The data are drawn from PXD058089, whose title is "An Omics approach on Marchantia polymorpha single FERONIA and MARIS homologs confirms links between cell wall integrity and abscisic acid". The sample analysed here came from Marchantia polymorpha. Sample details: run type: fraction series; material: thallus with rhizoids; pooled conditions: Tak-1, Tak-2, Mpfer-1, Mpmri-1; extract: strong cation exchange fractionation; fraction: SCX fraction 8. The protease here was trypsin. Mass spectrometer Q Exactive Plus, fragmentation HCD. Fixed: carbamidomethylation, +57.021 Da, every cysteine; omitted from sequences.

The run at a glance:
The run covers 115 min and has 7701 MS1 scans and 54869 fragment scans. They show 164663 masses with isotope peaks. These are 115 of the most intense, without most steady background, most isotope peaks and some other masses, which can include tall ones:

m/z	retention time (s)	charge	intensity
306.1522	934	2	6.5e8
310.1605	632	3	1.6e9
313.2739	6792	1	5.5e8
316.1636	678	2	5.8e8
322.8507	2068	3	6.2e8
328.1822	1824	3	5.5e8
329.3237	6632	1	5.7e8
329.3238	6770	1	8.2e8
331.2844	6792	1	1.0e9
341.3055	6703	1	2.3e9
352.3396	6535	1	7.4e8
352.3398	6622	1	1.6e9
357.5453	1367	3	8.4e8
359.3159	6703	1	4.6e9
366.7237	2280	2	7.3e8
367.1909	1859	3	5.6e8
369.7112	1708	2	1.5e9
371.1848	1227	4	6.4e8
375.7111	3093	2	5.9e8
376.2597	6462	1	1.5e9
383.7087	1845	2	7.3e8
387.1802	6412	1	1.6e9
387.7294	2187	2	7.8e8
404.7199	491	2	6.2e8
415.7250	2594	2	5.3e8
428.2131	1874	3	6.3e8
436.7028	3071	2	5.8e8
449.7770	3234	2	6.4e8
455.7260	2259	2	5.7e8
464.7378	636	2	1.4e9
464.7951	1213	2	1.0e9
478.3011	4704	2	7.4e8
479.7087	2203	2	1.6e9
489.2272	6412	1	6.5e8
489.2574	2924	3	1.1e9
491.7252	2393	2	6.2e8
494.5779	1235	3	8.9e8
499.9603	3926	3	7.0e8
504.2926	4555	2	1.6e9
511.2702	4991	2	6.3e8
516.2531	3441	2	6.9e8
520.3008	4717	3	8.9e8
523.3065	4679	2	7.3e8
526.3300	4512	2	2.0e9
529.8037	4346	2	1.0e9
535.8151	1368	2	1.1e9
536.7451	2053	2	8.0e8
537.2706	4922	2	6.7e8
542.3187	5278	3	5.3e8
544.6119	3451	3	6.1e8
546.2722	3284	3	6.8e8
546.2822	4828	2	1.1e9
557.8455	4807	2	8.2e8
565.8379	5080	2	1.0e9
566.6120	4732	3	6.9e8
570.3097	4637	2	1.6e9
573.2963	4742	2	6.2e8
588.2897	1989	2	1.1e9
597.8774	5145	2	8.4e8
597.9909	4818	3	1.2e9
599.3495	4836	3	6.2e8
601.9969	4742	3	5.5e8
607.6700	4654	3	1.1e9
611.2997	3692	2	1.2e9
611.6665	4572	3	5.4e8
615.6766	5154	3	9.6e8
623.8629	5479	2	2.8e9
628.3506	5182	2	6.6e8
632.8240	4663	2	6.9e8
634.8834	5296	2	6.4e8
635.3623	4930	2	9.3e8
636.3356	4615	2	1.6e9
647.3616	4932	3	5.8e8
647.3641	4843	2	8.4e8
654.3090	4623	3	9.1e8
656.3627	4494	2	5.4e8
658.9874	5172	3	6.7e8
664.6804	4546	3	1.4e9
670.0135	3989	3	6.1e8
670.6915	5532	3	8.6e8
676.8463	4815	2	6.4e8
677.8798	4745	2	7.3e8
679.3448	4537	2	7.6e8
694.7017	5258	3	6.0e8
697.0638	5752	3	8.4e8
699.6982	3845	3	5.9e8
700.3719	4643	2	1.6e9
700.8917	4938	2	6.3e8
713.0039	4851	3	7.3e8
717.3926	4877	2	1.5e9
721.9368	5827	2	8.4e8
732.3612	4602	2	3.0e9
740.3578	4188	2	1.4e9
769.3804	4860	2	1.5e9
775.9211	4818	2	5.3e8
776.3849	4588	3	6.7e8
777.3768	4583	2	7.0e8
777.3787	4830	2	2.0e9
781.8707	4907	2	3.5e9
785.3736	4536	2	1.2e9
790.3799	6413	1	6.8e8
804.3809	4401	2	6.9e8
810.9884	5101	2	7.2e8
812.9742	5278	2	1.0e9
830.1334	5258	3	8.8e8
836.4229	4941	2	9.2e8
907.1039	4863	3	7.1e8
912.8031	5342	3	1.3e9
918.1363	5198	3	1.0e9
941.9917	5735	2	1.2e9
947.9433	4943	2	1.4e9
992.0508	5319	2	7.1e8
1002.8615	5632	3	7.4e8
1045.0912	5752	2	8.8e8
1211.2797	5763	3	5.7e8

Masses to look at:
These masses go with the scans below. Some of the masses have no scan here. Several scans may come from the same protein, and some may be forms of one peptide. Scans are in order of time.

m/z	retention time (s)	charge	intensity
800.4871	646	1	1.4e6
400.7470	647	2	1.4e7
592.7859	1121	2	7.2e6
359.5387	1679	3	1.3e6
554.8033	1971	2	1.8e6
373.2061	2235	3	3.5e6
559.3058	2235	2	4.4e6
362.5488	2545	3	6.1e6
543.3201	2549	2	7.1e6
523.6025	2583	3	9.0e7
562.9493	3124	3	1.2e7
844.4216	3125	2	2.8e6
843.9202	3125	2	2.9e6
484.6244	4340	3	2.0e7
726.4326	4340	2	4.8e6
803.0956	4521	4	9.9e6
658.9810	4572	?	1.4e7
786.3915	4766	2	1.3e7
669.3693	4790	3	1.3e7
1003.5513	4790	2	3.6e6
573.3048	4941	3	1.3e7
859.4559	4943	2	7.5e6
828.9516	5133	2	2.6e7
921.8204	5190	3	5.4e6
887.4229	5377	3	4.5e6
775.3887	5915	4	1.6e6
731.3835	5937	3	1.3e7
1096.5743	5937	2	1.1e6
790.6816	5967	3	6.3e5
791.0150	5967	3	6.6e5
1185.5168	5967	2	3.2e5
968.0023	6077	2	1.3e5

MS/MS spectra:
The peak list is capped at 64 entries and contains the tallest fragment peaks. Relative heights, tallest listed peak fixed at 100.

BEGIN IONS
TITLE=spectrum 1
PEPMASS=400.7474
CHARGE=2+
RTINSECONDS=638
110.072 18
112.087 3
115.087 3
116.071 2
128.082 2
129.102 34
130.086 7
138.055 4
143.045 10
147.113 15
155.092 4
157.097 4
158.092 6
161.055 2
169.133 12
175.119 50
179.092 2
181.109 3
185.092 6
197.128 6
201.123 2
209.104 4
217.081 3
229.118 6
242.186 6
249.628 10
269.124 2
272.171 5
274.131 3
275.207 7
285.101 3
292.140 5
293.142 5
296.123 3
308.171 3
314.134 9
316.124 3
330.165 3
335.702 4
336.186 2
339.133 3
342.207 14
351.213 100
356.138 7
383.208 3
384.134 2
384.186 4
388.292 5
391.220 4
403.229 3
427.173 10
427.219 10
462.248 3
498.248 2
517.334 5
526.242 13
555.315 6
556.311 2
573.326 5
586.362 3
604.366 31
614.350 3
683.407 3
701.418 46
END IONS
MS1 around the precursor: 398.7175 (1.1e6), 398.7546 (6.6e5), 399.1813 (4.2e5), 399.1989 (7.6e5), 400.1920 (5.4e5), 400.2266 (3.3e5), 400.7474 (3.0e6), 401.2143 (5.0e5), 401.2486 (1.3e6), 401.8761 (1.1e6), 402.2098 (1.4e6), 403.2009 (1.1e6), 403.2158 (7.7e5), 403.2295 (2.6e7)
Leading candidate: VPSELKK
Reliability: 0.99
Matched peaks:
ion	m/z
y1	147.113
y2	275.207
y3	388.292
y4	517.334
y5	604.366
y6	701.418
y6^2	351.213
b2	197.128
y1-H2O	129.102
y1-NH3	130.086
y6-H2O	683.407
y6-H2O^2	342.207
a2	169.133
int. PS-CO	157.097
int. PS	185.092
int. SE	217.081
int. LK	242.186
int. PSE-H2O	296.123
int. PSE	314.134
int. SEL	330.165
int. PSEL	427.219
int. PSELK	555.315

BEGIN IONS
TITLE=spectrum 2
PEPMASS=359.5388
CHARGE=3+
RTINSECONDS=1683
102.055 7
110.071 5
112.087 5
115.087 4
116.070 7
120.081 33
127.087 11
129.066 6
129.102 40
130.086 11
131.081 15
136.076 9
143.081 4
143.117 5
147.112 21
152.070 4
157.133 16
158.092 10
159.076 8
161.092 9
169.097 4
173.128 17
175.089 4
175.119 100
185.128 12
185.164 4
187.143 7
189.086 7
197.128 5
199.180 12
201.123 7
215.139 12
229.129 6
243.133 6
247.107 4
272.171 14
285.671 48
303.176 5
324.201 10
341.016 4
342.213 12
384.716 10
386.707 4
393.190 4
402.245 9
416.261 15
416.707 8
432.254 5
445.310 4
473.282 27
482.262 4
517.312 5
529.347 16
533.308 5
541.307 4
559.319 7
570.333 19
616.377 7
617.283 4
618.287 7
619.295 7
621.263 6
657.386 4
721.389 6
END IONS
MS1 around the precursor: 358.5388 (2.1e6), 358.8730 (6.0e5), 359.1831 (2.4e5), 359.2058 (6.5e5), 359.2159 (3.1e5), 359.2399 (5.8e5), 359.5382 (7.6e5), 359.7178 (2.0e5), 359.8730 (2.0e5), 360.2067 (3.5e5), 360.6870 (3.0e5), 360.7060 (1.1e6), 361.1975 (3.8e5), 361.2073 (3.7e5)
Leading candidate: ILEEM[+15.9949]GLKK
Reliability: 0.55
Matched peaks:
ion	m/z
y1	147.112
y4	445.310
y6	721.389
y8^2	482.262
y1-H2O	129.102
y1-NH3	130.086
y7-H2O^2	416.707
a2	199.180
imm(E)	102.055

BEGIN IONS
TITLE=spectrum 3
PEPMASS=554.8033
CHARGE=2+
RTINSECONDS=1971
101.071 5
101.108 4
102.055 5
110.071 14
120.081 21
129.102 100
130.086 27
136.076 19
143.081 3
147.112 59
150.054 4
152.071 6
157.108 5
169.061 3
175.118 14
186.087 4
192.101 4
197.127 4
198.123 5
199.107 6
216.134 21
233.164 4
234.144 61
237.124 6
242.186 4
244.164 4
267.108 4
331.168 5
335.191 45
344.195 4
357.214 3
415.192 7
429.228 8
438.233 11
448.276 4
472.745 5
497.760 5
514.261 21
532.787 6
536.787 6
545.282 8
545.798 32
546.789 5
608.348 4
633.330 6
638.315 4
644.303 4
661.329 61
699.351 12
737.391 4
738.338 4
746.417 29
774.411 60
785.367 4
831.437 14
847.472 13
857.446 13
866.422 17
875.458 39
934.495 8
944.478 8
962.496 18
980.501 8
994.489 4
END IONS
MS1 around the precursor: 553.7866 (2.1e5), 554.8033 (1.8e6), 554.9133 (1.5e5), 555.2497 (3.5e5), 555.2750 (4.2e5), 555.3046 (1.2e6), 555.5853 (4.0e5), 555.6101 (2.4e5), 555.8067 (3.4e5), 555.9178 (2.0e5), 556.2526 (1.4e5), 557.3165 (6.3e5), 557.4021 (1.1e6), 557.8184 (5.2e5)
Leading candidate: REEVFITSK
Reliability: 0.99
Matched peaks:
ion	m/z
y1	147.112
y2	234.144
y3	335.191
y4	448.276
b3	415.192
b4	514.261
b5	661.329
b5^2	331.168
b6	774.411
b7	875.458
b7^2	438.233
b8	962.496
y1-H2O	129.102
y1-NH3	130.086
y2-H2O	216.134
b5-NH3	644.303
b7-H2O	857.446
b7-H2O^2	429.228
b8-H2O	944.478
b8-H2O^2	472.745
a5	633.330
a6	746.417
a8	934.495
p-H2O^2	545.798
imm(K)	101.108
imm(E)	102.055
imm(F)	120.081

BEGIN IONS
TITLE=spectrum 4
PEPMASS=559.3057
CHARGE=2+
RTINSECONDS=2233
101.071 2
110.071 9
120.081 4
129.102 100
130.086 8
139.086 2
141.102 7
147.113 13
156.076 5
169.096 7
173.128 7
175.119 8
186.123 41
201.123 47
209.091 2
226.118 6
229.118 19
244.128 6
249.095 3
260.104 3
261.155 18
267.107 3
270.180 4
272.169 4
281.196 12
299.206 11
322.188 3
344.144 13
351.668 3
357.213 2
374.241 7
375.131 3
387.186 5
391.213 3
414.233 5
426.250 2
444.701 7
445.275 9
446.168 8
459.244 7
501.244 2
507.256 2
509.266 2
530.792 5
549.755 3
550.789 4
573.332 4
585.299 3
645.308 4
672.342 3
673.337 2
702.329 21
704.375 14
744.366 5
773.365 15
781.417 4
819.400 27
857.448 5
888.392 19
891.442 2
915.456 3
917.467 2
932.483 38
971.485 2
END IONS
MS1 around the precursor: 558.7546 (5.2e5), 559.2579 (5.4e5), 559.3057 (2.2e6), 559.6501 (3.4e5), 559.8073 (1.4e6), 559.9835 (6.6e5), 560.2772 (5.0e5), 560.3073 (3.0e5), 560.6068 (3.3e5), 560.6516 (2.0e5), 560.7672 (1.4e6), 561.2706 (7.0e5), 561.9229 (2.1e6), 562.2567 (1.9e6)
Leading candidate: GKLDMQALNK
Reliability: 0.99
Matched peaks:
ion	m/z
y1	147.113
y2	261.155
y3	374.241
y4	445.275
y5	573.332
y6	704.375
y7	819.400
y8	932.483
y9^2	530.792
b2	186.123
b3	299.206
b4	414.233
b6	673.337
b7	744.366
b8	857.448
b9	971.485
y1-H2O	129.102
y1-NH3	130.086
y2-NH3	244.128
y3-NH3	357.213
y8-NH3	915.456
b2-NH3	169.096
b3-H2O	281.196
p-NH3^2	550.789
int. DMQ	375.131
int. DMQA	446.168
imm(Q)	101.071

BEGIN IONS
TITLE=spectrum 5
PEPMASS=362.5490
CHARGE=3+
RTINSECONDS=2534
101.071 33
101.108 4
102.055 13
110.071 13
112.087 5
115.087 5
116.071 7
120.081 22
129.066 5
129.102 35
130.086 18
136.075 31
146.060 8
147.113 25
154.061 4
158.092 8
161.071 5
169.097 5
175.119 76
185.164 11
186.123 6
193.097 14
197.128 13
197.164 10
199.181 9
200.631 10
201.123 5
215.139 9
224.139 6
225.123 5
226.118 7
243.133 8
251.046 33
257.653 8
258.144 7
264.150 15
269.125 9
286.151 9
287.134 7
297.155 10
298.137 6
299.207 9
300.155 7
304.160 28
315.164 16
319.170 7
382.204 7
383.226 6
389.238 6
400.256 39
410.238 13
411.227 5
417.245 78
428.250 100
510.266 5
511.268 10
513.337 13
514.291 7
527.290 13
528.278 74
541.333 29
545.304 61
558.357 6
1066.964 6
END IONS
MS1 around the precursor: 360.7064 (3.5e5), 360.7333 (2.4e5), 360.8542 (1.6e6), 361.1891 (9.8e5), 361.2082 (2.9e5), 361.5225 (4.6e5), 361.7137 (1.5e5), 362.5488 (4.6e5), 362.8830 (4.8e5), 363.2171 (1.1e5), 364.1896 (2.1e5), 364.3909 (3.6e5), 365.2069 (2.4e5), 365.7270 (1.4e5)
Leading candidate: KGEIIQLER
Reliability: 0.99
Matched peaks:
ion	m/z
y1	175.119
y2	304.160
y3	417.245
y4	545.304
b2	186.123
b3	315.164
b4	428.250
b5	541.333
y1-NH3	158.092
y2-H2O	286.151
y2-NH3	287.134
y4-H2O	527.290
y4-NH3	528.278
y4-H2O^2	264.150
b2-NH3	169.097
b3-H2O	297.155
b3-NH3	298.137
b4-H2O	410.238
b4-NH3	411.227
b7-NH3^2	383.226
a1	101.108
a4	400.256
a5	513.337
int. EI-CO	215.139
int. EI-H2O	225.123
int. EI	243.133
int. GEI	300.155
imm(Q)	101.071
imm(E)	102.055
imm(R-NH3)	112.087

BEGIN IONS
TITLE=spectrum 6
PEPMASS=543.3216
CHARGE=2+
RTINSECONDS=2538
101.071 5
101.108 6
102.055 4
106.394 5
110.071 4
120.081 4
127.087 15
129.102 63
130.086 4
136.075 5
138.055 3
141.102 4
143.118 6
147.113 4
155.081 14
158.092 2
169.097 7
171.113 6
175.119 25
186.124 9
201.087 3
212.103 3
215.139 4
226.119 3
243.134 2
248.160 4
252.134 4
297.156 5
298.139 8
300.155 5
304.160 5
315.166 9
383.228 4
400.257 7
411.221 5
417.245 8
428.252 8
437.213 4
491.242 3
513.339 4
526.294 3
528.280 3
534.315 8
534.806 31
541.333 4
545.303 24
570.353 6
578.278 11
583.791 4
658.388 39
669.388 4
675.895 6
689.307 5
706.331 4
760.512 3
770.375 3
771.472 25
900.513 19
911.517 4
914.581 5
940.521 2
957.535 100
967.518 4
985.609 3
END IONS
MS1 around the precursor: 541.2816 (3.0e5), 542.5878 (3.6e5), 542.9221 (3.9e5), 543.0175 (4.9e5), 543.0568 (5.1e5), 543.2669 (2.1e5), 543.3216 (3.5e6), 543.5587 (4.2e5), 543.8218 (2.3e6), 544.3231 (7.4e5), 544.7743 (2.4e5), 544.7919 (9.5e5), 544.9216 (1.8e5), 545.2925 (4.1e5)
Same neutral mass as scan 5, at another charge and at about the same time. Recurring here: scan 5's b2, b3, b4, b5, y1, y2, y3 and y4.
Leading candidate: KGEIIQLER
Reliability: 0.99
Matched peaks:
ion	m/z
y1	175.119
y2	304.160
y3	417.245
y4	545.303
y5	658.388
y6	771.472
y7	900.513
y8	957.535
b2	186.124
b3	315.166
b4	428.252
b5	541.333
b6	669.388
b8	911.517
y1-NH3	158.092
y4-NH3	528.280
b2-NH3	169.097
b3-H2O	297.156
b3-NH3	298.139
b4-NH3	411.221
b7-NH3^2	383.228
a1	101.108
a4	400.257
a5	513.339
p-H2O^2	534.315
p-NH3^2	534.806
int. EI-CO	215.139
int. EI	243.134
int. GEI	300.155
imm(Q)	101.071
imm(E)	102.055

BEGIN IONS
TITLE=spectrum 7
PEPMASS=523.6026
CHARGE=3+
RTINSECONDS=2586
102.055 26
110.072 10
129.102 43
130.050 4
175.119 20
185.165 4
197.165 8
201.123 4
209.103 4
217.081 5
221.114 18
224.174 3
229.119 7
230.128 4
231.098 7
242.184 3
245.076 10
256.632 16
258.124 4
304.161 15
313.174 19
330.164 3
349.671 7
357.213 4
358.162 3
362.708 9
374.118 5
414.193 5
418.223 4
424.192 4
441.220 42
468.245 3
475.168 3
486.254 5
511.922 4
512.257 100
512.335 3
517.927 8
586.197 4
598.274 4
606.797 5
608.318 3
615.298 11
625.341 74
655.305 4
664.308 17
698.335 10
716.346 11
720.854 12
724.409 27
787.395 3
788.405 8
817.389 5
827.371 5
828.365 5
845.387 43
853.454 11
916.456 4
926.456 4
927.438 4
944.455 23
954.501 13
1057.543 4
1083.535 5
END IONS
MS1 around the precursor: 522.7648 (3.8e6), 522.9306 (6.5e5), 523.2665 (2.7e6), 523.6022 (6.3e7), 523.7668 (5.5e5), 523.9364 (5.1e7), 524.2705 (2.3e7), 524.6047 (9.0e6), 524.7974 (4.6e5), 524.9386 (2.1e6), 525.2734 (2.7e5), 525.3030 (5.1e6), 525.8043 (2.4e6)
Leading candidate: KLDEETEVLAHER
Reliability: 0.99
Matched peaks:
ion	m/z
y1	175.119
y2	304.161
y3	441.220
y3^2	221.114
y4	512.257
y4^2	256.632
y5	625.341
y5^2	313.174
y6	724.409
y6^2	362.708
y7	853.454
y8	954.501
y9	1083.535
y10^2	606.797
y11^2	664.308
y12^2	720.854
b2	242.184
b3	357.213
b4	486.254
b5	615.298
b6	716.346
b7	845.387
b8	944.455
b9	1057.543
y3-NH3	424.192
y5-NH3	608.318
y7-H2O^2	418.223
y11-H2O^2	655.305
b2-H2O	224.174
b4-H2O	468.245
b5-NH3	598.274
b6-H2O	698.335
b6-H2O^2	349.671
b7-H2O	827.371
b7-NH3	828.365
b7-H2O^2	414.193
b8-NH3	927.438
a7	817.389
a8	916.456
p-NH3^3	517.927
int. LD-CO	201.123
int. AH	209.103
int. DE-CO	217.081
int. LD	229.119
int. ET	231.098
int. DE	245.076
int. TEV	330.164
int. LDE	358.162
int. DEE	374.118
int. DEET	475.168
imm(E)	102.055
imm(H)	110.072

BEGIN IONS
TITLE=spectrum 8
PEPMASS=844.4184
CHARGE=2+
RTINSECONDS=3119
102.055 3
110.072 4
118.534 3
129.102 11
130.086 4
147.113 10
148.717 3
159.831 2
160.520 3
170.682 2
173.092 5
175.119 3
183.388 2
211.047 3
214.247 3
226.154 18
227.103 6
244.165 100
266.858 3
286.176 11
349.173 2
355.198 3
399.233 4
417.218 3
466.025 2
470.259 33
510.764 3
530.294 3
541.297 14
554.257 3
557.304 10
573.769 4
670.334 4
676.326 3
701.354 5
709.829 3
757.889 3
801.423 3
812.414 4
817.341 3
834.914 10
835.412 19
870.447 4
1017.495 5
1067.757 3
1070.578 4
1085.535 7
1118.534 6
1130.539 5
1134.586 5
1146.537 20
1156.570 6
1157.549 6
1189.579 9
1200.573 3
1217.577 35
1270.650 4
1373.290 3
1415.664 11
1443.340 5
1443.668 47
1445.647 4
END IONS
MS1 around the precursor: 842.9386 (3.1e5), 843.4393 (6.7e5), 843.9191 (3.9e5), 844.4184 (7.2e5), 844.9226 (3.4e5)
Leading candidate: RLESAPFSEEAPEPK isolated at M+1
Reliability: 0.99
Matched peaks:
ion	m/z
y1	147.113
y2	244.165
y4	470.259
y5	541.297
y6	670.334
y10	1130.539
b3	399.233
b5	557.304
b7	801.423
b9	1017.495
b10	1146.537
b10^2	573.769
b11	1217.577
b13	1443.668
y1-H2O	129.102
y1-NH3	130.086
y2-H2O	226.154
y3-H2O	355.198
b8-H2O	870.447
a11	1189.579
p-H2O^2	834.914
p-NH3^2	835.412
int. PE	227.103
imm(E)	102.055

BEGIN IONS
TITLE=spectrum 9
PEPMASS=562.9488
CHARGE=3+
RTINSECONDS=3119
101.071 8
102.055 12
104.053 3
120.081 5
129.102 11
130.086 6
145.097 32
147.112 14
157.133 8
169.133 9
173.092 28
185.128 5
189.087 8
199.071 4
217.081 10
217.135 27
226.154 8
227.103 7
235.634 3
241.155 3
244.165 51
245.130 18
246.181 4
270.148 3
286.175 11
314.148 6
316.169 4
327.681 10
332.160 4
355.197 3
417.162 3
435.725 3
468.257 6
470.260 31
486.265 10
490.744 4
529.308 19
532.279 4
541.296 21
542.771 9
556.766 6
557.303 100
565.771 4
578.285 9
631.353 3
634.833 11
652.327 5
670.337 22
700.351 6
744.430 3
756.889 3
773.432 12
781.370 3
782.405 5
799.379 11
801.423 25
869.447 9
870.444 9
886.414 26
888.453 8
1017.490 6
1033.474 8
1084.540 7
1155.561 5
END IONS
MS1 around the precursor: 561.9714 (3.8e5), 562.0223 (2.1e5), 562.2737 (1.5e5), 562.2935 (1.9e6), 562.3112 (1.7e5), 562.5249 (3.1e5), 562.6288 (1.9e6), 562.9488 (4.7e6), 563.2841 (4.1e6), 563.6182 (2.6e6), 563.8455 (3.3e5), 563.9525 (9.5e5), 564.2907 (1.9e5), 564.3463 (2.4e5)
Leading candidate: RLESAPFSEEAPEPK
Reliability: 0.99
Matched peaks:
ion	m/z
y1	147.112
y2	244.165
y4	470.260
y4^2	235.634
y5	541.296
y6	670.337
y7	799.379
y8	886.414
y9	1033.474
y10^2	565.771
b4	486.265
b5	557.303
b6^2	327.681
b7	801.423
b8	888.453
b9	1017.490
y1-H2O	129.102
y1-NH3	130.086
y2-H2O	226.154
y3-H2O	355.197
y6-H2O	652.327
y7-H2O	781.370
y10-H2O^2	556.766
b4-H2O	468.257
b5-H2O^2	270.148
b8-H2O	870.444
b8-H2O^2	435.725
a5	529.308
a7	773.432
int. ES-CO	189.087
int. ES-H2O	199.071
int. ES	217.081
int. PE	227.103
int. PFS-H2O	314.148
int. PFS	332.160
int. SEEA	417.162
imm(E)	102.055
imm(F)	120.081

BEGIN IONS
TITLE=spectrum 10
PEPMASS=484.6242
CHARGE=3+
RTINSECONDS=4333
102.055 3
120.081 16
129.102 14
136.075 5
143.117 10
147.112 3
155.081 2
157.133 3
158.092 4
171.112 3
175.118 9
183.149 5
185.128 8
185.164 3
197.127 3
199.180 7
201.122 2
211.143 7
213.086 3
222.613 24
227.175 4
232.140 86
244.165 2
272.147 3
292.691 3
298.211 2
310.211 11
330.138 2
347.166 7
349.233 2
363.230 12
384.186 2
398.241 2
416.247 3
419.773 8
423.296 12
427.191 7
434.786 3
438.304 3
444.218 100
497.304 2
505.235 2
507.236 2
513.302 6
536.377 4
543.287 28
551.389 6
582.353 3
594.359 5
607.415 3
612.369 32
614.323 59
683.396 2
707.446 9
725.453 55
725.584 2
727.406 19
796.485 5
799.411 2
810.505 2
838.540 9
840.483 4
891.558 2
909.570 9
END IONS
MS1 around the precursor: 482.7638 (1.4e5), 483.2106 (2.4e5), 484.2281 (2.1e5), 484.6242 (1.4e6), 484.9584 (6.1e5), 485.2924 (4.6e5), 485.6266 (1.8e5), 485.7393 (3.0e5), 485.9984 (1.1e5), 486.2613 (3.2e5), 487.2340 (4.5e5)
Leading candidate: SSKPIVLIAVPDGR
Reliability: 0.99
Matched peaks:
ion	m/z
y1	175.118
y2	232.140
y3	347.166
y4	444.218
y4^2	222.613
y5	543.287
y5^2	272.147
y6	614.323
y7	727.406
y8	840.483
b5	513.302
b6	612.369
b7	725.453
b7^2	363.230
b8	838.540
b8^2	419.773
b9	909.570
y1-NH3	158.092
y3-NH3	330.138
y4-NH3	427.191
b6-H2O	594.359
b7-H2O	707.446
b9-H2O	891.558
int. AV-CO	143.117
int. IA-CO	157.133
int. AV	171.112
int. PI-CO	183.149
int. IA	185.128
int. VP	197.127
int. LI-CO	199.180
int. PI	211.143
int. PD	213.086
int. LI	227.175
int. LIA	298.211
int. PIV	310.211
int. PIVL	423.296
int. KPIV	438.304
int. PIVLI	536.377
int. PIVLIA	607.415

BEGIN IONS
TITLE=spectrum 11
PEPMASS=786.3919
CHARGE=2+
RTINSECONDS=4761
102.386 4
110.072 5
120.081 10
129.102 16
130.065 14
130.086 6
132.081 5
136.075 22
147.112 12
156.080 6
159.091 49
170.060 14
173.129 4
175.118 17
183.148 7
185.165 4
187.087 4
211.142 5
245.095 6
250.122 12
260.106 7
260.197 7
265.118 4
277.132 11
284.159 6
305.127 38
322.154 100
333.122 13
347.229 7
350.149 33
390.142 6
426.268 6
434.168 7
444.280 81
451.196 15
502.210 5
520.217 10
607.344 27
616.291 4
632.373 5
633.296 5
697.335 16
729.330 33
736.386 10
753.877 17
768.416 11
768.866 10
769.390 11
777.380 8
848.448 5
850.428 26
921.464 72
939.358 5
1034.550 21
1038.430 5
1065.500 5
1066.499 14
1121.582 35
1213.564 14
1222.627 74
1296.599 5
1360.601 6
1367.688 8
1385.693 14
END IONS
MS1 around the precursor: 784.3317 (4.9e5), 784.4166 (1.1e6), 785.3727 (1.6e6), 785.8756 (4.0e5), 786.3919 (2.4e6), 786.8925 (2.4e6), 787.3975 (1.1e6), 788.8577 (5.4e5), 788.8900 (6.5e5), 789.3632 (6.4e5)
Leading candidate: WYTSIANEYPSLK
Reliability: 0.99
Matched peaks:
ion	m/z
y1	147.112
y2	260.197
y3	347.229
y4	444.280
y5	607.344
y6	736.386
y7	850.428
y8	921.464
y9	1034.550
y10	1121.582
y11	1222.627
y12	1385.693
b2	350.149
b3	451.196
y1-H2O	129.102
y1-NH3	130.086
y4-H2O	426.268
y12-H2O	1367.688
b4-H2O	520.217
b5-H2O	633.296
a2	322.154
p-H2O^2	777.380
int. YT	265.118
imm(Y)	136.075
imm(W)	159.091

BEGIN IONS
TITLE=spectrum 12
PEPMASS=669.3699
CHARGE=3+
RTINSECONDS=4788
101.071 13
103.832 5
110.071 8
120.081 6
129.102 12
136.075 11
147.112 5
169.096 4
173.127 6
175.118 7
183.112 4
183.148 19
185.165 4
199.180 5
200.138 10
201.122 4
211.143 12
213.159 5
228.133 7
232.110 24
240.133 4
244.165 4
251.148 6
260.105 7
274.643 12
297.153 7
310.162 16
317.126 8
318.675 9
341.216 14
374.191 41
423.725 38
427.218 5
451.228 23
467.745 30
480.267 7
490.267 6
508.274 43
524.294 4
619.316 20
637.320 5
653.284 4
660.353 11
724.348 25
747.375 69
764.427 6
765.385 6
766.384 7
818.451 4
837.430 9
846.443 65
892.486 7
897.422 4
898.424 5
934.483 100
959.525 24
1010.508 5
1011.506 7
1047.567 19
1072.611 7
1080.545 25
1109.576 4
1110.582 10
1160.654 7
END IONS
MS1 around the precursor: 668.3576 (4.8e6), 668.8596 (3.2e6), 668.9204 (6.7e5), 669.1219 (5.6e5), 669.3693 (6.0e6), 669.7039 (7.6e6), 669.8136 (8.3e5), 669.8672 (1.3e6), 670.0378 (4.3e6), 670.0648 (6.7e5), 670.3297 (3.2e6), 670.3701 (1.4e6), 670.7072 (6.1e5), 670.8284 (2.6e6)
Leading candidate: HLAEPAQVILPISEPTYK
Reliability: 0.99
Matched peaks:
ion	m/z
y1	147.112
y4	508.274
y5	637.320
y6	724.348
y7	837.430
y8	934.483
y8^2	467.745
y9	1047.567
y10	1160.654
b2	251.148
b4	451.228
b5^2	274.643
b6	619.316
b6^2	310.162
b7	747.375
b7^2	374.191
b8	846.443
b8^2	423.725
b9	959.525
b9^2	480.267
b10	1072.611
y1-H2O	129.102
y4-H2O	490.267
a8	818.451
int. PA	169.096
int. IS-CO	173.127
int. IS-H2O	183.112
int. LP-CO	183.148
int. VI-CO	185.165
int. QV-CO	200.138
int. IS	201.122
int. LP	211.143
int. VI	213.159
int. QV	228.133
int. PAQ	297.153
int. QVI	341.216
int. PISE	427.218
imm(Q)	101.071
imm(H)	110.071
imm(Y)	136.075

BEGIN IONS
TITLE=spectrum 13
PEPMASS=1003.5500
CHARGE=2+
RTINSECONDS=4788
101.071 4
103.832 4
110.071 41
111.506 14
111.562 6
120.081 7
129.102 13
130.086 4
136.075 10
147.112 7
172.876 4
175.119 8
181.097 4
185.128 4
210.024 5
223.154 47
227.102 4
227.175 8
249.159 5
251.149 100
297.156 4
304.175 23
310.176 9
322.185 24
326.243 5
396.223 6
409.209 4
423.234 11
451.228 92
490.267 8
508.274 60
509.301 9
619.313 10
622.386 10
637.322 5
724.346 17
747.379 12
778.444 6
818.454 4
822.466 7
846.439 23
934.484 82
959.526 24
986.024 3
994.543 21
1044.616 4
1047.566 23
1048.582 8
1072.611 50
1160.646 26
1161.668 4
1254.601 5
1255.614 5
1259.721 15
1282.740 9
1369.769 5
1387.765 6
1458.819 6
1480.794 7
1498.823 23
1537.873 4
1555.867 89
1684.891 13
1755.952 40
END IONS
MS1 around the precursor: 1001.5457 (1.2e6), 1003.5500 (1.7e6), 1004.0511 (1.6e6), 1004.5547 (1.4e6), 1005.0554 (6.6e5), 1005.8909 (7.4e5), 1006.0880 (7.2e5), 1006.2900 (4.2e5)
The same neutral mass as scan 12, at another charge and at about the same time. Recurring here: scan 12's b10, y1, y4, y5, y6, y8, y9 and y10.
Leading candidate: HLAEPAQVILPISEPTYK
Reliability: 0.99
Matched peaks:
ion	m/z
y1	147.112
y2	310.176
y4	508.274
y5	637.322
y6	724.346
y8	934.484
y9	1047.566
y10	1160.646
y11	1259.721
y12	1387.765
y13	1458.819
y14	1555.867
y14^2	778.444
y15	1684.891
y16	1755.952
b2	251.149
b3	322.185
b4	451.228
b6	619.313
b7	747.379
b8	846.439
b9	959.526
b10	1072.611
b12	1282.740
b13	1369.769
b14	1498.823
y1-H2O	129.102
y1-NH3	130.086
y4-H2O	490.267
y14-H2O	1537.873
b3-H2O	304.175
b14-H2O	1480.794
a2	223.154
a4	423.234
a8	818.454
a10	1044.616
p-H2O^2	994.543
int. LA	185.128
int. EP	227.102
int. IL	227.175
int. PAQ	297.156
int. VIL	326.243
int. PAQV	396.223
int. PAQVIL	622.386
imm(Q)	101.071
imm(H)	110.071
imm(Y)	136.075

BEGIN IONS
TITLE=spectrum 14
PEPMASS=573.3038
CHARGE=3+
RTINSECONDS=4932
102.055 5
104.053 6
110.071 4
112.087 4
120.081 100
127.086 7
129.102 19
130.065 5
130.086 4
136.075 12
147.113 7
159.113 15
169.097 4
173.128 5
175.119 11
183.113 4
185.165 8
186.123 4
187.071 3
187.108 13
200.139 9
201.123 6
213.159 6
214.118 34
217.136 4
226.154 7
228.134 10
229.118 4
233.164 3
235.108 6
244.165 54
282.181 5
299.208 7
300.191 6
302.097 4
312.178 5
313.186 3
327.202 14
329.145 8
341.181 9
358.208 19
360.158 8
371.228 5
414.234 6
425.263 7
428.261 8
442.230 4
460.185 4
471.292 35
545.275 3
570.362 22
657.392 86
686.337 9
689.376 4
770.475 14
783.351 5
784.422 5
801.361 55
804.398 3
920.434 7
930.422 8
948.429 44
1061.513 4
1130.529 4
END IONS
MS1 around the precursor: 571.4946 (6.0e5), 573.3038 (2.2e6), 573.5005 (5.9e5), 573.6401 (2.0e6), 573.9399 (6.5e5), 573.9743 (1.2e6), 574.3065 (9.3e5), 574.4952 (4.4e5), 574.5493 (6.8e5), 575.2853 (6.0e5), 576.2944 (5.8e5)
Leading candidate: KLEEGEDFLSVLNPK
Reliability: 0.99
Matched peaks:
ion	m/z
y1	147.113
y2	244.165
y3	358.208
y4	471.292
y5	570.362
y6	657.392
y7	770.475
b3	371.228
b6	686.337
b7	801.361
b8	948.429
b9	1061.513
y1-H2O	129.102
y1-NH3	130.086
y2-H2O	226.154
y3-NH3	341.181
b7-H2O	783.351
b8-H2O	930.422
b10-H2O	1130.529
a8	920.434
int. SV-CO	159.113
int. SV-H2O	169.097
int. LS-CO	173.128
int. LS-H2O	183.113
int. VL-CO	185.165
int. EG	187.071
int. SV	187.108
int. LN-CO	200.139
int. LS	201.123
int. VL	213.159
int. LN	228.134
int. LSV-H2O	282.181
int. LSV	300.191
int. GED	302.097
int. VLN	327.202
int. SVLN	414.234
imm(E)	102.055
imm(F)	120.081

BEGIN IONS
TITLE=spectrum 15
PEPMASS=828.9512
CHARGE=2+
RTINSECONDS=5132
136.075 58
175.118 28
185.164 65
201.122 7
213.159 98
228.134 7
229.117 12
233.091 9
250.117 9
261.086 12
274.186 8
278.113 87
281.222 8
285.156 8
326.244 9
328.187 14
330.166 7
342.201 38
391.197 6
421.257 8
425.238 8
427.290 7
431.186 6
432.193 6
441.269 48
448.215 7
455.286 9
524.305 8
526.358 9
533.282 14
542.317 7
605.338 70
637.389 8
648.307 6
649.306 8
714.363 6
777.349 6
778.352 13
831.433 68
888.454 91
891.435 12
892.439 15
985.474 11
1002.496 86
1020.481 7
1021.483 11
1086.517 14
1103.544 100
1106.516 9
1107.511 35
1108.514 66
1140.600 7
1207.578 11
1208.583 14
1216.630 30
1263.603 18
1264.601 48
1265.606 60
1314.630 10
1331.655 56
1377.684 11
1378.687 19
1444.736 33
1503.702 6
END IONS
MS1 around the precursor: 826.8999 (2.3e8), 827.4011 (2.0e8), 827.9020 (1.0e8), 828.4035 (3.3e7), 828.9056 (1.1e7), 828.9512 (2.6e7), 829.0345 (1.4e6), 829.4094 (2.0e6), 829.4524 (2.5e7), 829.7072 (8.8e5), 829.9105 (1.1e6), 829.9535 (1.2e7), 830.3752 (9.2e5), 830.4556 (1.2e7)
Leading candidate: VLLDLTNGPEPSFVR
Reliability: 0.99
Matched peaks:
ion	m/z
y1	175.118
y2	274.186
y3	421.257
y5	605.338
y7	831.433
y8	888.454
y9	1002.496
y10	1103.544
y11	1216.630
y12	1331.655
y13	1444.736
b2	213.159
b3	326.244
b4	441.269
y9-NH3	985.474
y10-NH3	1086.517
y12-NH3	1314.630
y13-NH3^2	714.363
b6-H2O	637.389
a2	185.164
int. LD-CO	201.122
int. LD	229.117
int. DLT	330.166
int. LLD	342.201
int. LLDL	455.286

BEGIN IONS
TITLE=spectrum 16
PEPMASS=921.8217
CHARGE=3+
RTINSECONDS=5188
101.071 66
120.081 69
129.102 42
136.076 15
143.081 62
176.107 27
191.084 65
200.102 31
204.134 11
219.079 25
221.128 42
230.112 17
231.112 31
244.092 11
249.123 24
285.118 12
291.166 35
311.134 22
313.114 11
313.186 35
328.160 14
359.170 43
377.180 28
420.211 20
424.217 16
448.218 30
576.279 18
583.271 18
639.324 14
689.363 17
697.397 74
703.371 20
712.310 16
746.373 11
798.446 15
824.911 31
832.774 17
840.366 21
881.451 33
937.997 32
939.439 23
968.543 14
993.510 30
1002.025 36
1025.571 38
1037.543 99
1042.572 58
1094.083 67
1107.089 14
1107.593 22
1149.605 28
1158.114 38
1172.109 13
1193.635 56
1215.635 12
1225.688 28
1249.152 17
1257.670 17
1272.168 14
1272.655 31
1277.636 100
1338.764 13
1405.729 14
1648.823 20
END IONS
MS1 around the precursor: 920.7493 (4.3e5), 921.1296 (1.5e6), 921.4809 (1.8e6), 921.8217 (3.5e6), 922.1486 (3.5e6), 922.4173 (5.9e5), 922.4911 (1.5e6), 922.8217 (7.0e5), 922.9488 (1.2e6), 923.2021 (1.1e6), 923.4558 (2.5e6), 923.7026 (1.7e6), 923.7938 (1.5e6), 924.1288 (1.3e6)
Leading candidate: FTQAQLAQLINEKPQIVQEYESGK isolated at M+1
Reliability: 0.99
Matched peaks:
ion	m/z
y2	204.134
y3	291.166
y4	420.211
y5	583.271
y6	712.310
y7	840.366
y8	939.439
y11	1277.636
y11^2	639.324
y12	1405.729
y12^2	703.371
y14	1648.823
y14^2	824.911
y15^2	881.451
y16^2	937.997
y17^2	1002.025
y18^2	1037.543
y19^2	1094.083
y20^2	1158.114
y21^2	1193.635
y22^2	1257.670
b2	249.123
b3	377.180
b4	448.218
b5	576.279
b6	689.363
b20^2	1172.109
y1-H2O	129.102
y17-NH3^2	993.510
y20-NH3^2	1149.605
y22-NH3^2	1249.152
b2-H2O	231.112
b3-H2O	359.170
a2	221.128
int. QA	200.102
int. TQ	230.112
int. NE	244.092
int. AQL	313.186
int. QAQ	328.160
imm(Q)	101.071
imm(F)	120.081
imm(Y)	136.076

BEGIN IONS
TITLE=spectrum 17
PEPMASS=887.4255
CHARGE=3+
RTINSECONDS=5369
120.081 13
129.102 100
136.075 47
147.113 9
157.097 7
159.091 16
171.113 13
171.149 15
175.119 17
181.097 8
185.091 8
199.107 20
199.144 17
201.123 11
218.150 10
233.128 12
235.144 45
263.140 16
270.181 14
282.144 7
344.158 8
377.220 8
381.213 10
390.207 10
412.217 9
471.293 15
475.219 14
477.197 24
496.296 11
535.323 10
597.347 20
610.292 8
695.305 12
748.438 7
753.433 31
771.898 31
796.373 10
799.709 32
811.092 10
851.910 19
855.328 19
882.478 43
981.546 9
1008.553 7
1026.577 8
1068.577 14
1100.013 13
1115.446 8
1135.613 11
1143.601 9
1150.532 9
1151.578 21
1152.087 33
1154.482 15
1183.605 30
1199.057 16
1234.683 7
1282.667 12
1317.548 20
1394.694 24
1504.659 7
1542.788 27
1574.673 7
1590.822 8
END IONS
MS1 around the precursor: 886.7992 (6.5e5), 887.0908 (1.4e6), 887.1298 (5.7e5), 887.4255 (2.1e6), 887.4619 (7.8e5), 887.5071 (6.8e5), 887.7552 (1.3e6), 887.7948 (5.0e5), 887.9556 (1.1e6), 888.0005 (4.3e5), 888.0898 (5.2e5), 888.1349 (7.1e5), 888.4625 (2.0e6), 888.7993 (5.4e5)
Leading candidate: VYPTYDFACPYVDSVEGVTHALR isolated at M+1
Reliability: 0.99
Matched peaks:
ion	m/z
y1	175.119
y4	496.296
y5	597.347
y7	753.433
y7^2	377.220
y8	882.478
y9	981.546
y10	1068.577
y11	1183.605
y12	1282.667
y14	1542.788
y14^2	771.898
y15^2	851.910
y19^2	1100.013
y20^2	1150.532
y21^2	1199.057
y21^3	799.709
b2	263.140
a2	235.144
int. PYVD	475.219
int. PTYD	477.197
int. PTYDFA	695.305
imm(F)	120.081
imm(Y)	136.075

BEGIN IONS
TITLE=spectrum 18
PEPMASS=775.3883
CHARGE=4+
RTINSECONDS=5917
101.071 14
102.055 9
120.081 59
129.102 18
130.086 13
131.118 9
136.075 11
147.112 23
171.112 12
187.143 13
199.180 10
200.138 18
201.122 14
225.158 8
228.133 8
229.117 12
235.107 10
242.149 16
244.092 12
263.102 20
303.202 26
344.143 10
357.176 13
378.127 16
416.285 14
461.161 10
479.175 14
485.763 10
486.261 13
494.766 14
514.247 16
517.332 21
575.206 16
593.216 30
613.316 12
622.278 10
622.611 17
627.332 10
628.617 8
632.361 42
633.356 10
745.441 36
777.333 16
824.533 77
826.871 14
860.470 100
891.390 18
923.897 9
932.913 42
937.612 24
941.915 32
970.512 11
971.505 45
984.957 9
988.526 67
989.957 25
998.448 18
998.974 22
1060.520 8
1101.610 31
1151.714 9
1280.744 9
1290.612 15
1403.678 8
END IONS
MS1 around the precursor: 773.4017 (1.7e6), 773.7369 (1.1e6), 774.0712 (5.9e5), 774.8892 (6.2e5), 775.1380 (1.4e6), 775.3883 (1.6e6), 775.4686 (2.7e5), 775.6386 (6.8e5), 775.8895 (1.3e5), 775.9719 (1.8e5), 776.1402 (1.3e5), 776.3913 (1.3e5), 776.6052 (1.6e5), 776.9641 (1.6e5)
Leading candidate: FDDTNPSKEKDEFVETILQDLDTLGVK isolated at M+2
Reliability: 0.99
Matched peaks:
ion	m/z
y1	147.112
y3	303.202
y4	416.285
y5	517.332
y6	632.361
y7	745.441
y8	860.470
y9	988.526
y9^2	494.766
y10	1101.610
b2	263.102
b3	378.127
b4	479.175
b5	593.216
b13^2	777.333
b14^2	826.871
b15^2	891.390
b16^2	941.915
y1-H2O	129.102
y1-NH3	130.086
y9-H2O	970.512
y9-NH3	971.505
y9-H2O^2	485.763
b4-H2O	461.161
b5-H2O	575.206
b16-H2O^2	932.913
a2	235.107
int. LG	171.112
int. VE-CO	201.122
int. VE	229.117
int. LQ	242.149
int. QD	244.092
int. DLD	344.143
int. LQD	357.176
imm(Q)	101.071
imm(E)	102.055
imm(F)	120.081
y9-H2O^2+i	486.261

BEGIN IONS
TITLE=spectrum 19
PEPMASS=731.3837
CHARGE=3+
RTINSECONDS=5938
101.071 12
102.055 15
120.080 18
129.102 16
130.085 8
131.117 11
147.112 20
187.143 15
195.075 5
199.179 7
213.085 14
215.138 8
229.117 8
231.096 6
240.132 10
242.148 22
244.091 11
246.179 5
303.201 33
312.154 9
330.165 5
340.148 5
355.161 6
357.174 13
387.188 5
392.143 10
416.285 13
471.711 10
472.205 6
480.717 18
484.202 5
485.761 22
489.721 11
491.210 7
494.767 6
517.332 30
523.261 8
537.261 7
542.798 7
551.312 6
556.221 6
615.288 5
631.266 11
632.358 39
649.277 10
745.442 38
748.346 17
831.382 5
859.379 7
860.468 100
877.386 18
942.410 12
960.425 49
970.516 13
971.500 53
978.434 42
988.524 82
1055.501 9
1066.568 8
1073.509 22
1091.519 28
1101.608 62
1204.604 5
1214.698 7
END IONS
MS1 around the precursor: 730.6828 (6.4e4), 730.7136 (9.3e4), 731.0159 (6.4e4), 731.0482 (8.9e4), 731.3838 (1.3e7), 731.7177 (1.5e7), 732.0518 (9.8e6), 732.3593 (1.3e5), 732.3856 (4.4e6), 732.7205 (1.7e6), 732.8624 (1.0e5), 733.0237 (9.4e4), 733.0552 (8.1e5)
Leading candidate: EKDEFVETILQDLDTLGVK
Reliability: 0.99
Matched peaks:
ion	m/z
y1	147.112
y2	246.179
y3	303.201
y4	416.285
y5	517.332
y6	632.358
y7	745.442
y8	860.468
y9	988.524
y9^2	494.767
y10	1101.608
y10^2	551.312
y11	1214.698
b5	649.277
b6	748.346
b7	877.386
b8	978.434
b8^2	489.721
b9	1091.519
b10	1204.604
y1-H2O	129.102
y1-NH3	130.085
y9-H2O	970.516
y9-NH3	971.500
y9-H2O^2	485.761
y10-NH3^2	542.798
b2-H2O	240.132
b3-H2O	355.161
b4-H2O	484.202
b5-H2O	631.266
b7-H2O	859.379
b8-H2O	960.425
b8-H2O^2	480.717
b9-H2O	1073.509
b9-H2O^2	537.261
a1	102.055
int. TI-CO	187.143
int. ET-H2O	213.085
int. TI	215.138
int. VE	229.117
int. ET	231.096
int. LQ	242.148
int. QD	244.091
int. VET-H2O	312.154
int. VET	330.165
int. LQD	357.174
int. DTLG	387.188
int. DEF	392.143
int. DEFV	491.210
imm(Q)	101.071
imm(F)	120.080

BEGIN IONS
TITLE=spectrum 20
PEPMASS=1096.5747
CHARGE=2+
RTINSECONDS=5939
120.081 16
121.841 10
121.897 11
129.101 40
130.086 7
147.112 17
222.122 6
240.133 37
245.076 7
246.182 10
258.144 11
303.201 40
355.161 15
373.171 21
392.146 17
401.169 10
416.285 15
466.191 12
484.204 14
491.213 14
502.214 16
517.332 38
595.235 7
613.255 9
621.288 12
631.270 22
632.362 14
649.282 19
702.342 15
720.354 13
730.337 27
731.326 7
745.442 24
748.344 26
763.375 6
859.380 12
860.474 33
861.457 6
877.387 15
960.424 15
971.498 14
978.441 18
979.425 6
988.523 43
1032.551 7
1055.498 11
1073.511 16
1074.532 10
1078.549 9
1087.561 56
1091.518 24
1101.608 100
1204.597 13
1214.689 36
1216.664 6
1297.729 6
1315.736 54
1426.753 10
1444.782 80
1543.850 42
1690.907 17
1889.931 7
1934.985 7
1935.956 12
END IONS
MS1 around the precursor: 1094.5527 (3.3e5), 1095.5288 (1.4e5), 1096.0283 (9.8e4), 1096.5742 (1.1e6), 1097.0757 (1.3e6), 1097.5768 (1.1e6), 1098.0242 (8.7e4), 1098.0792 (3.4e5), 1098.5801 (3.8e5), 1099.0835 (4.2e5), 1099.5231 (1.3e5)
The same neutral mass as scan 19, in a different charge state and at about the same time. Recurring here: scan 19's y4, y5, y6, y7, y8, y9, y10 and y11.
Leading candidate: EKDEFVETILQDLDTLGVK
Reliability: 0.99
Matched peaks:
ion	m/z
y1	147.112
y2	246.182
y3	303.201
y4	416.285
y5	517.332
y6	632.362
y7	745.442
y8	860.474
y9	988.523
y10	1101.608
y11	1214.689
y12	1315.736
y13	1444.782
y14	1543.850
y15	1690.907
y17	1934.985
b2	258.144
b3	373.171
b4	502.214
b5	649.282
b6	748.344
b7	877.387
b8	978.441
b9	1091.518
b10	1204.597
b16	1889.931
y1-H2O	129.101
y1-NH3	130.086
y9-NH3	971.498
y12-H2O	1297.729
y13-H2O	1426.753
b2-H2O	240.133
b3-H2O	355.161
b4-H2O	484.204
b5-H2O	631.270
b6-H2O	730.337
b6-NH3	731.326
b7-H2O	859.380
b8-H2O	960.424
b9-H2O	1073.511
a5	621.288
a6	720.354
p-H2O^2	1087.561
int. DE	245.076
int. DEF	392.146
int. DEFV	491.213
imm(F)	120.081

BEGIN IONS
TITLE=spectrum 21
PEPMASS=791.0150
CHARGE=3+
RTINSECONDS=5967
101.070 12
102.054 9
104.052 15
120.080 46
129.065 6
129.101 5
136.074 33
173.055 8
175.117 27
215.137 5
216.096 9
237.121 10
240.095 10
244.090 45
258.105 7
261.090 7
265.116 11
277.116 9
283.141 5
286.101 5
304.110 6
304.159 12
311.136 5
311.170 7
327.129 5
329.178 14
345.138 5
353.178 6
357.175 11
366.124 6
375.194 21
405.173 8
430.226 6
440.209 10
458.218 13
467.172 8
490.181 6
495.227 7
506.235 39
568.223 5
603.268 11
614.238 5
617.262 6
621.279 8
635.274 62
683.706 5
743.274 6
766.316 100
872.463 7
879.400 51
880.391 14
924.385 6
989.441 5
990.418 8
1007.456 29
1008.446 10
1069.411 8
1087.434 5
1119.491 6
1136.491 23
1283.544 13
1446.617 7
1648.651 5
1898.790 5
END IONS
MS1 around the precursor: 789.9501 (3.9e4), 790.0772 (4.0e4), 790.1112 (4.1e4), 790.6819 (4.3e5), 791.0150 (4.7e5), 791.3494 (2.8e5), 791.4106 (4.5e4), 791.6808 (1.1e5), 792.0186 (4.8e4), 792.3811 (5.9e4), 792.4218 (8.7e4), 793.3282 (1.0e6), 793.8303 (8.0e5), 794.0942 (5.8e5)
Leading candidate: GDALTYTSDYFEQLMEMAER isolated at M+1
Reliability: 0.99
Matched peaks:
ion	m/z
y1	175.117
y2	304.159
y3	375.194
y4	506.235
y5	635.274
y6	766.316
y7	879.400
y7^2	440.209
y8	1007.456
y9	1136.491
y10	1283.544
y11	1446.617
b2	173.055
b3	244.090
b4	357.175
b5	458.218
b6	621.279
b9	924.385
b10	1087.434
y5-H2O	617.262
y8-H2O	989.441
y8-NH3	990.418
y8-H2O^2	495.227
b6-H2O	603.268
a3	216.096
a4	329.178
a5	430.226
int. LT	215.137
int. TY-CO	237.121
int. EQ-H2O	240.095
int. EQ	258.105
int. ME	261.090
int. TY	265.116
int. FE	277.116
int. YF-CO	283.141
int. TSD-H2O	286.101
int. TSD	304.110
int. YF	311.136
int. SDY	366.124
int. FEQ	405.173
int. YTSD	467.172
imm(Q)	101.070
imm(E)	102.054
imm(M)	104.052
imm(F)	120.080
imm(Y)	136.074

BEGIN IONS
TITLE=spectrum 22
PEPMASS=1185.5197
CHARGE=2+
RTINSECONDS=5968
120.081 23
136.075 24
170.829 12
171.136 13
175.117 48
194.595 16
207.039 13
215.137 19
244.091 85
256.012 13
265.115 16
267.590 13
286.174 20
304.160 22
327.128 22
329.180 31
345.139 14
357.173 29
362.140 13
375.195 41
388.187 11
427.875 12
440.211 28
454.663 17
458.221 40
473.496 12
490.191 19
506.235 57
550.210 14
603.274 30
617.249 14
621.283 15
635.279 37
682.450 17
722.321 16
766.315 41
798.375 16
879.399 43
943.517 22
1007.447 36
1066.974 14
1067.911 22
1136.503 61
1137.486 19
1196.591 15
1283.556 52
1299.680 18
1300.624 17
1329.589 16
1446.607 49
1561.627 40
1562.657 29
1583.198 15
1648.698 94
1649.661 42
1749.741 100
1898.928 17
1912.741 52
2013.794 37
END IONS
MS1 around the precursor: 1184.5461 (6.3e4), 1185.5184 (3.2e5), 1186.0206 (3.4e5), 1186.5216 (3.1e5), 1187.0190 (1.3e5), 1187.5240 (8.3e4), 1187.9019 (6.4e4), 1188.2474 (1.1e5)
Leading candidate: GDALTYTSDYFEQLMEMAER
Reliability: 0.99
Matched peaks:
ion	m/z
y1	175.117
y2	304.160
y3	375.195
y4	506.235
y5	635.279
y6	766.315
y7	879.399
y8	1007.447
y9	1136.503
y10	1283.556
y11	1446.607
y13	1648.698
y14	1749.741
b3	244.091
b4	357.173
b5	458.221
b6	621.283
b7	722.321
b5-H2O	440.211
b6-H2O	603.274
a4	329.180
int. LT	215.137
int. TY	265.115
int. ALT	286.174
imm(F)	120.081
imm(Y)	136.075

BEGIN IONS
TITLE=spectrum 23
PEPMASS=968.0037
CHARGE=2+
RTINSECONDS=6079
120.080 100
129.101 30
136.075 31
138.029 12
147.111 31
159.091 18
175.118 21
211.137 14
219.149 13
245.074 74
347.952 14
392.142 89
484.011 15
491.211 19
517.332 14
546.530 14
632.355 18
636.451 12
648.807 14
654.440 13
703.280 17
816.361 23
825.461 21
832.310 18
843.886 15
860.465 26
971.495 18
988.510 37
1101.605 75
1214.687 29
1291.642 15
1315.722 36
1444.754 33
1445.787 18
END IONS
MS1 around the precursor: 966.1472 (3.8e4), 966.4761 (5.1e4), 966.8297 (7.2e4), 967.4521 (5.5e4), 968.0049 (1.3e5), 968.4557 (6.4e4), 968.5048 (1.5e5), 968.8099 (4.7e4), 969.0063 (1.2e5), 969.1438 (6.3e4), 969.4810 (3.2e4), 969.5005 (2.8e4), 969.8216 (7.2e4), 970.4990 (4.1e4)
Compared with scan 19, the neutral mass is about 257.14 Da lighter. Recurring here: that scan's y1, y5, y6, y8, y10 and y11. Shifted by that mass: scan 19's b5 to 392.142 (b3 here), b6 to 491.211 (b4 here).
Leading candidate: DEFVETILQDLDTLGVK
Reliability: 0.99
Matched peaks:
ion	m/z
y1	147.111
y5	517.332
y6	632.355
y8	860.465
y10	1101.605
y11	1214.687
b2	245.074
b3	392.142
b4	491.211
y1-H2O	129.101
y9-NH3	971.495
b6-H2O	703.280
imm(F)	120.080

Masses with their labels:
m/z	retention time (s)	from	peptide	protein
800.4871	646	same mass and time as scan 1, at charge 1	VPSELKK	HTH cro/C1-type domain-containing protein (A0A176VQ67)
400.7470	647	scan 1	VPSELKK	HTH cro/C1-type domain-containing protein (A0A176VQ67)
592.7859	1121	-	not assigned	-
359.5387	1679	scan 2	ILEEM[+15.9949]GLKK (uncertain)	glutamate--tRNA ligase (A0A176VXX8), if the peptide is right
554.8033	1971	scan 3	REEVFITSK	NADP-dependent oxidoreductase domain-containing protein (A0AAF6AKS8)
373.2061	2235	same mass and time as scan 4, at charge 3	GKLDMQALNK	glutamate--tRNA ligase (A0A176VXX8)
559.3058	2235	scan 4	GKLDMQALNK	glutamate--tRNA ligase (A0A176VXX8)
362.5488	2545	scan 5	KGEIIQLER	glutamate--tRNA ligase (A0A176VXX8)
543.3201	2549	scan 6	KGEIIQLER	glutamate--tRNA ligase (A0A176VXX8)
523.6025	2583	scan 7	KLDEETEVLAHER	HTH cro/C1-type domain-containing protein (A0A176VQ67)
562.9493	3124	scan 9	RLESAPFSEEAPEPK	NADP-dependent oxidoreductase domain-containing protein (A0AAF6AKS8)
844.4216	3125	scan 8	RLESAPFSEEAPEPK isolated at M+1	NADP-dependent oxidoreductase domain-containing protein (A0AAF6AKS8)
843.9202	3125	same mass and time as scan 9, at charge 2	RLESAPFSEEAPEPK	NADP-dependent oxidoreductase domain-containing protein (A0AAF6AKS8)
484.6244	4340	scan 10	SSKPIVLIAVPDGR	glutamate--tRNA ligase (A0A176VXX8)
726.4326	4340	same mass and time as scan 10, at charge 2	SSKPIVLIAVPDGR	glutamate--tRNA ligase (A0A176VXX8)
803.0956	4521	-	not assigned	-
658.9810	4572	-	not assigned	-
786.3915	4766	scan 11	WYTSIANEYPSLK	glutamate--tRNA ligase (A0A176VXX8)
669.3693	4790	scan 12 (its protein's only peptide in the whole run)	HLAEPAQVILPISEPTYK	Peptide N-acetyl-beta-D-glucosaminyl asparaginase amidase A N-terminal domain-containing protein (A0A176VI92) (rests on one peptide)
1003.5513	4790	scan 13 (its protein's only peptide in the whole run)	HLAEPAQVILPISEPTYK	Peptide N-acetyl-beta-D-glucosaminyl asparaginase amidase A N-terminal domain-containing protein (A0A176VI92) (rests on one peptide)
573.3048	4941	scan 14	KLEEGEDFLSVLNPK	glutamate--tRNA ligase (A0A176VXX8)
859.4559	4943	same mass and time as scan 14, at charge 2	KLEEGEDFLSVLNPK	glutamate--tRNA ligase (A0A176VXX8)
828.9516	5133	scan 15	VLLDLTNGPEPSFVR	glutamate--tRNA ligase (A0A176VXX8)
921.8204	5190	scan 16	FTQAQLAQLINEKPQIVQEYESGK isolated at M+1	HTH cro/C1-type domain-containing protein (A0A176VQ67)
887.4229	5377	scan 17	VYPTYDFACPYVDSVEGVTHALR isolated at M+1	glutamate--tRNA ligase (A0A176VXX8)
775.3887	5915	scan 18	FDDTNPSKEKDEFVETILQDLDTLGVK isolated at M+2	glutamate--tRNA ligase (A0A176VXX8)
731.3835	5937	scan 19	EKDEFVETILQDLDTLGVK	glutamate--tRNA ligase (A0A176VXX8)
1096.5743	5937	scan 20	EKDEFVETILQDLDTLGVK	glutamate--tRNA ligase (A0A176VXX8)
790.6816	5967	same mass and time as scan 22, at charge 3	GDALTYTSDYFEQLMEMAER	glutamate--tRNA ligase (A0A176VXX8)
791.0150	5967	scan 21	GDALTYTSDYFEQLMEMAER isolated at M+1	glutamate--tRNA ligase (A0A176VXX8)
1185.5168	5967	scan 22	GDALTYTSDYFEQLMEMAER	glutamate--tRNA ligase (A0A176VXX8)
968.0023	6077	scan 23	DEFVETILQDLDTLGVK	glutamate--tRNA ligase (A0A176VXX8)

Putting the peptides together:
- Scans 1, 7 and 16: 3 peptides of HTH cro/C1-type domain-containing protein (AXG93_2423s1320, A0A176VQ67). These scans cover residues 66-85 and 96-119 of its 147 residues.
- Scans 3, 8 and 9: 2 peptides of NADP-dependent oxidoreductase domain-containing protein (Mp_1g02640, A0AAF6AKS8). These scans cover residues 68-76 and 216-230 of its 345 residues.
- Scans 4, 5, 6, 10, 11, 14, 15, 17, 18, 19, 20, 21, 22 and 23: 11 peptides of glutamate--tRNA ligase (AXG93_3217s1490, A0A176VXX8). These scans cover residues 150-162, 252-298, 356-365, 389-411, 532-546, 650-664, 682-690 and 703-716 of its 727 residues. Scan 2 may belong here too.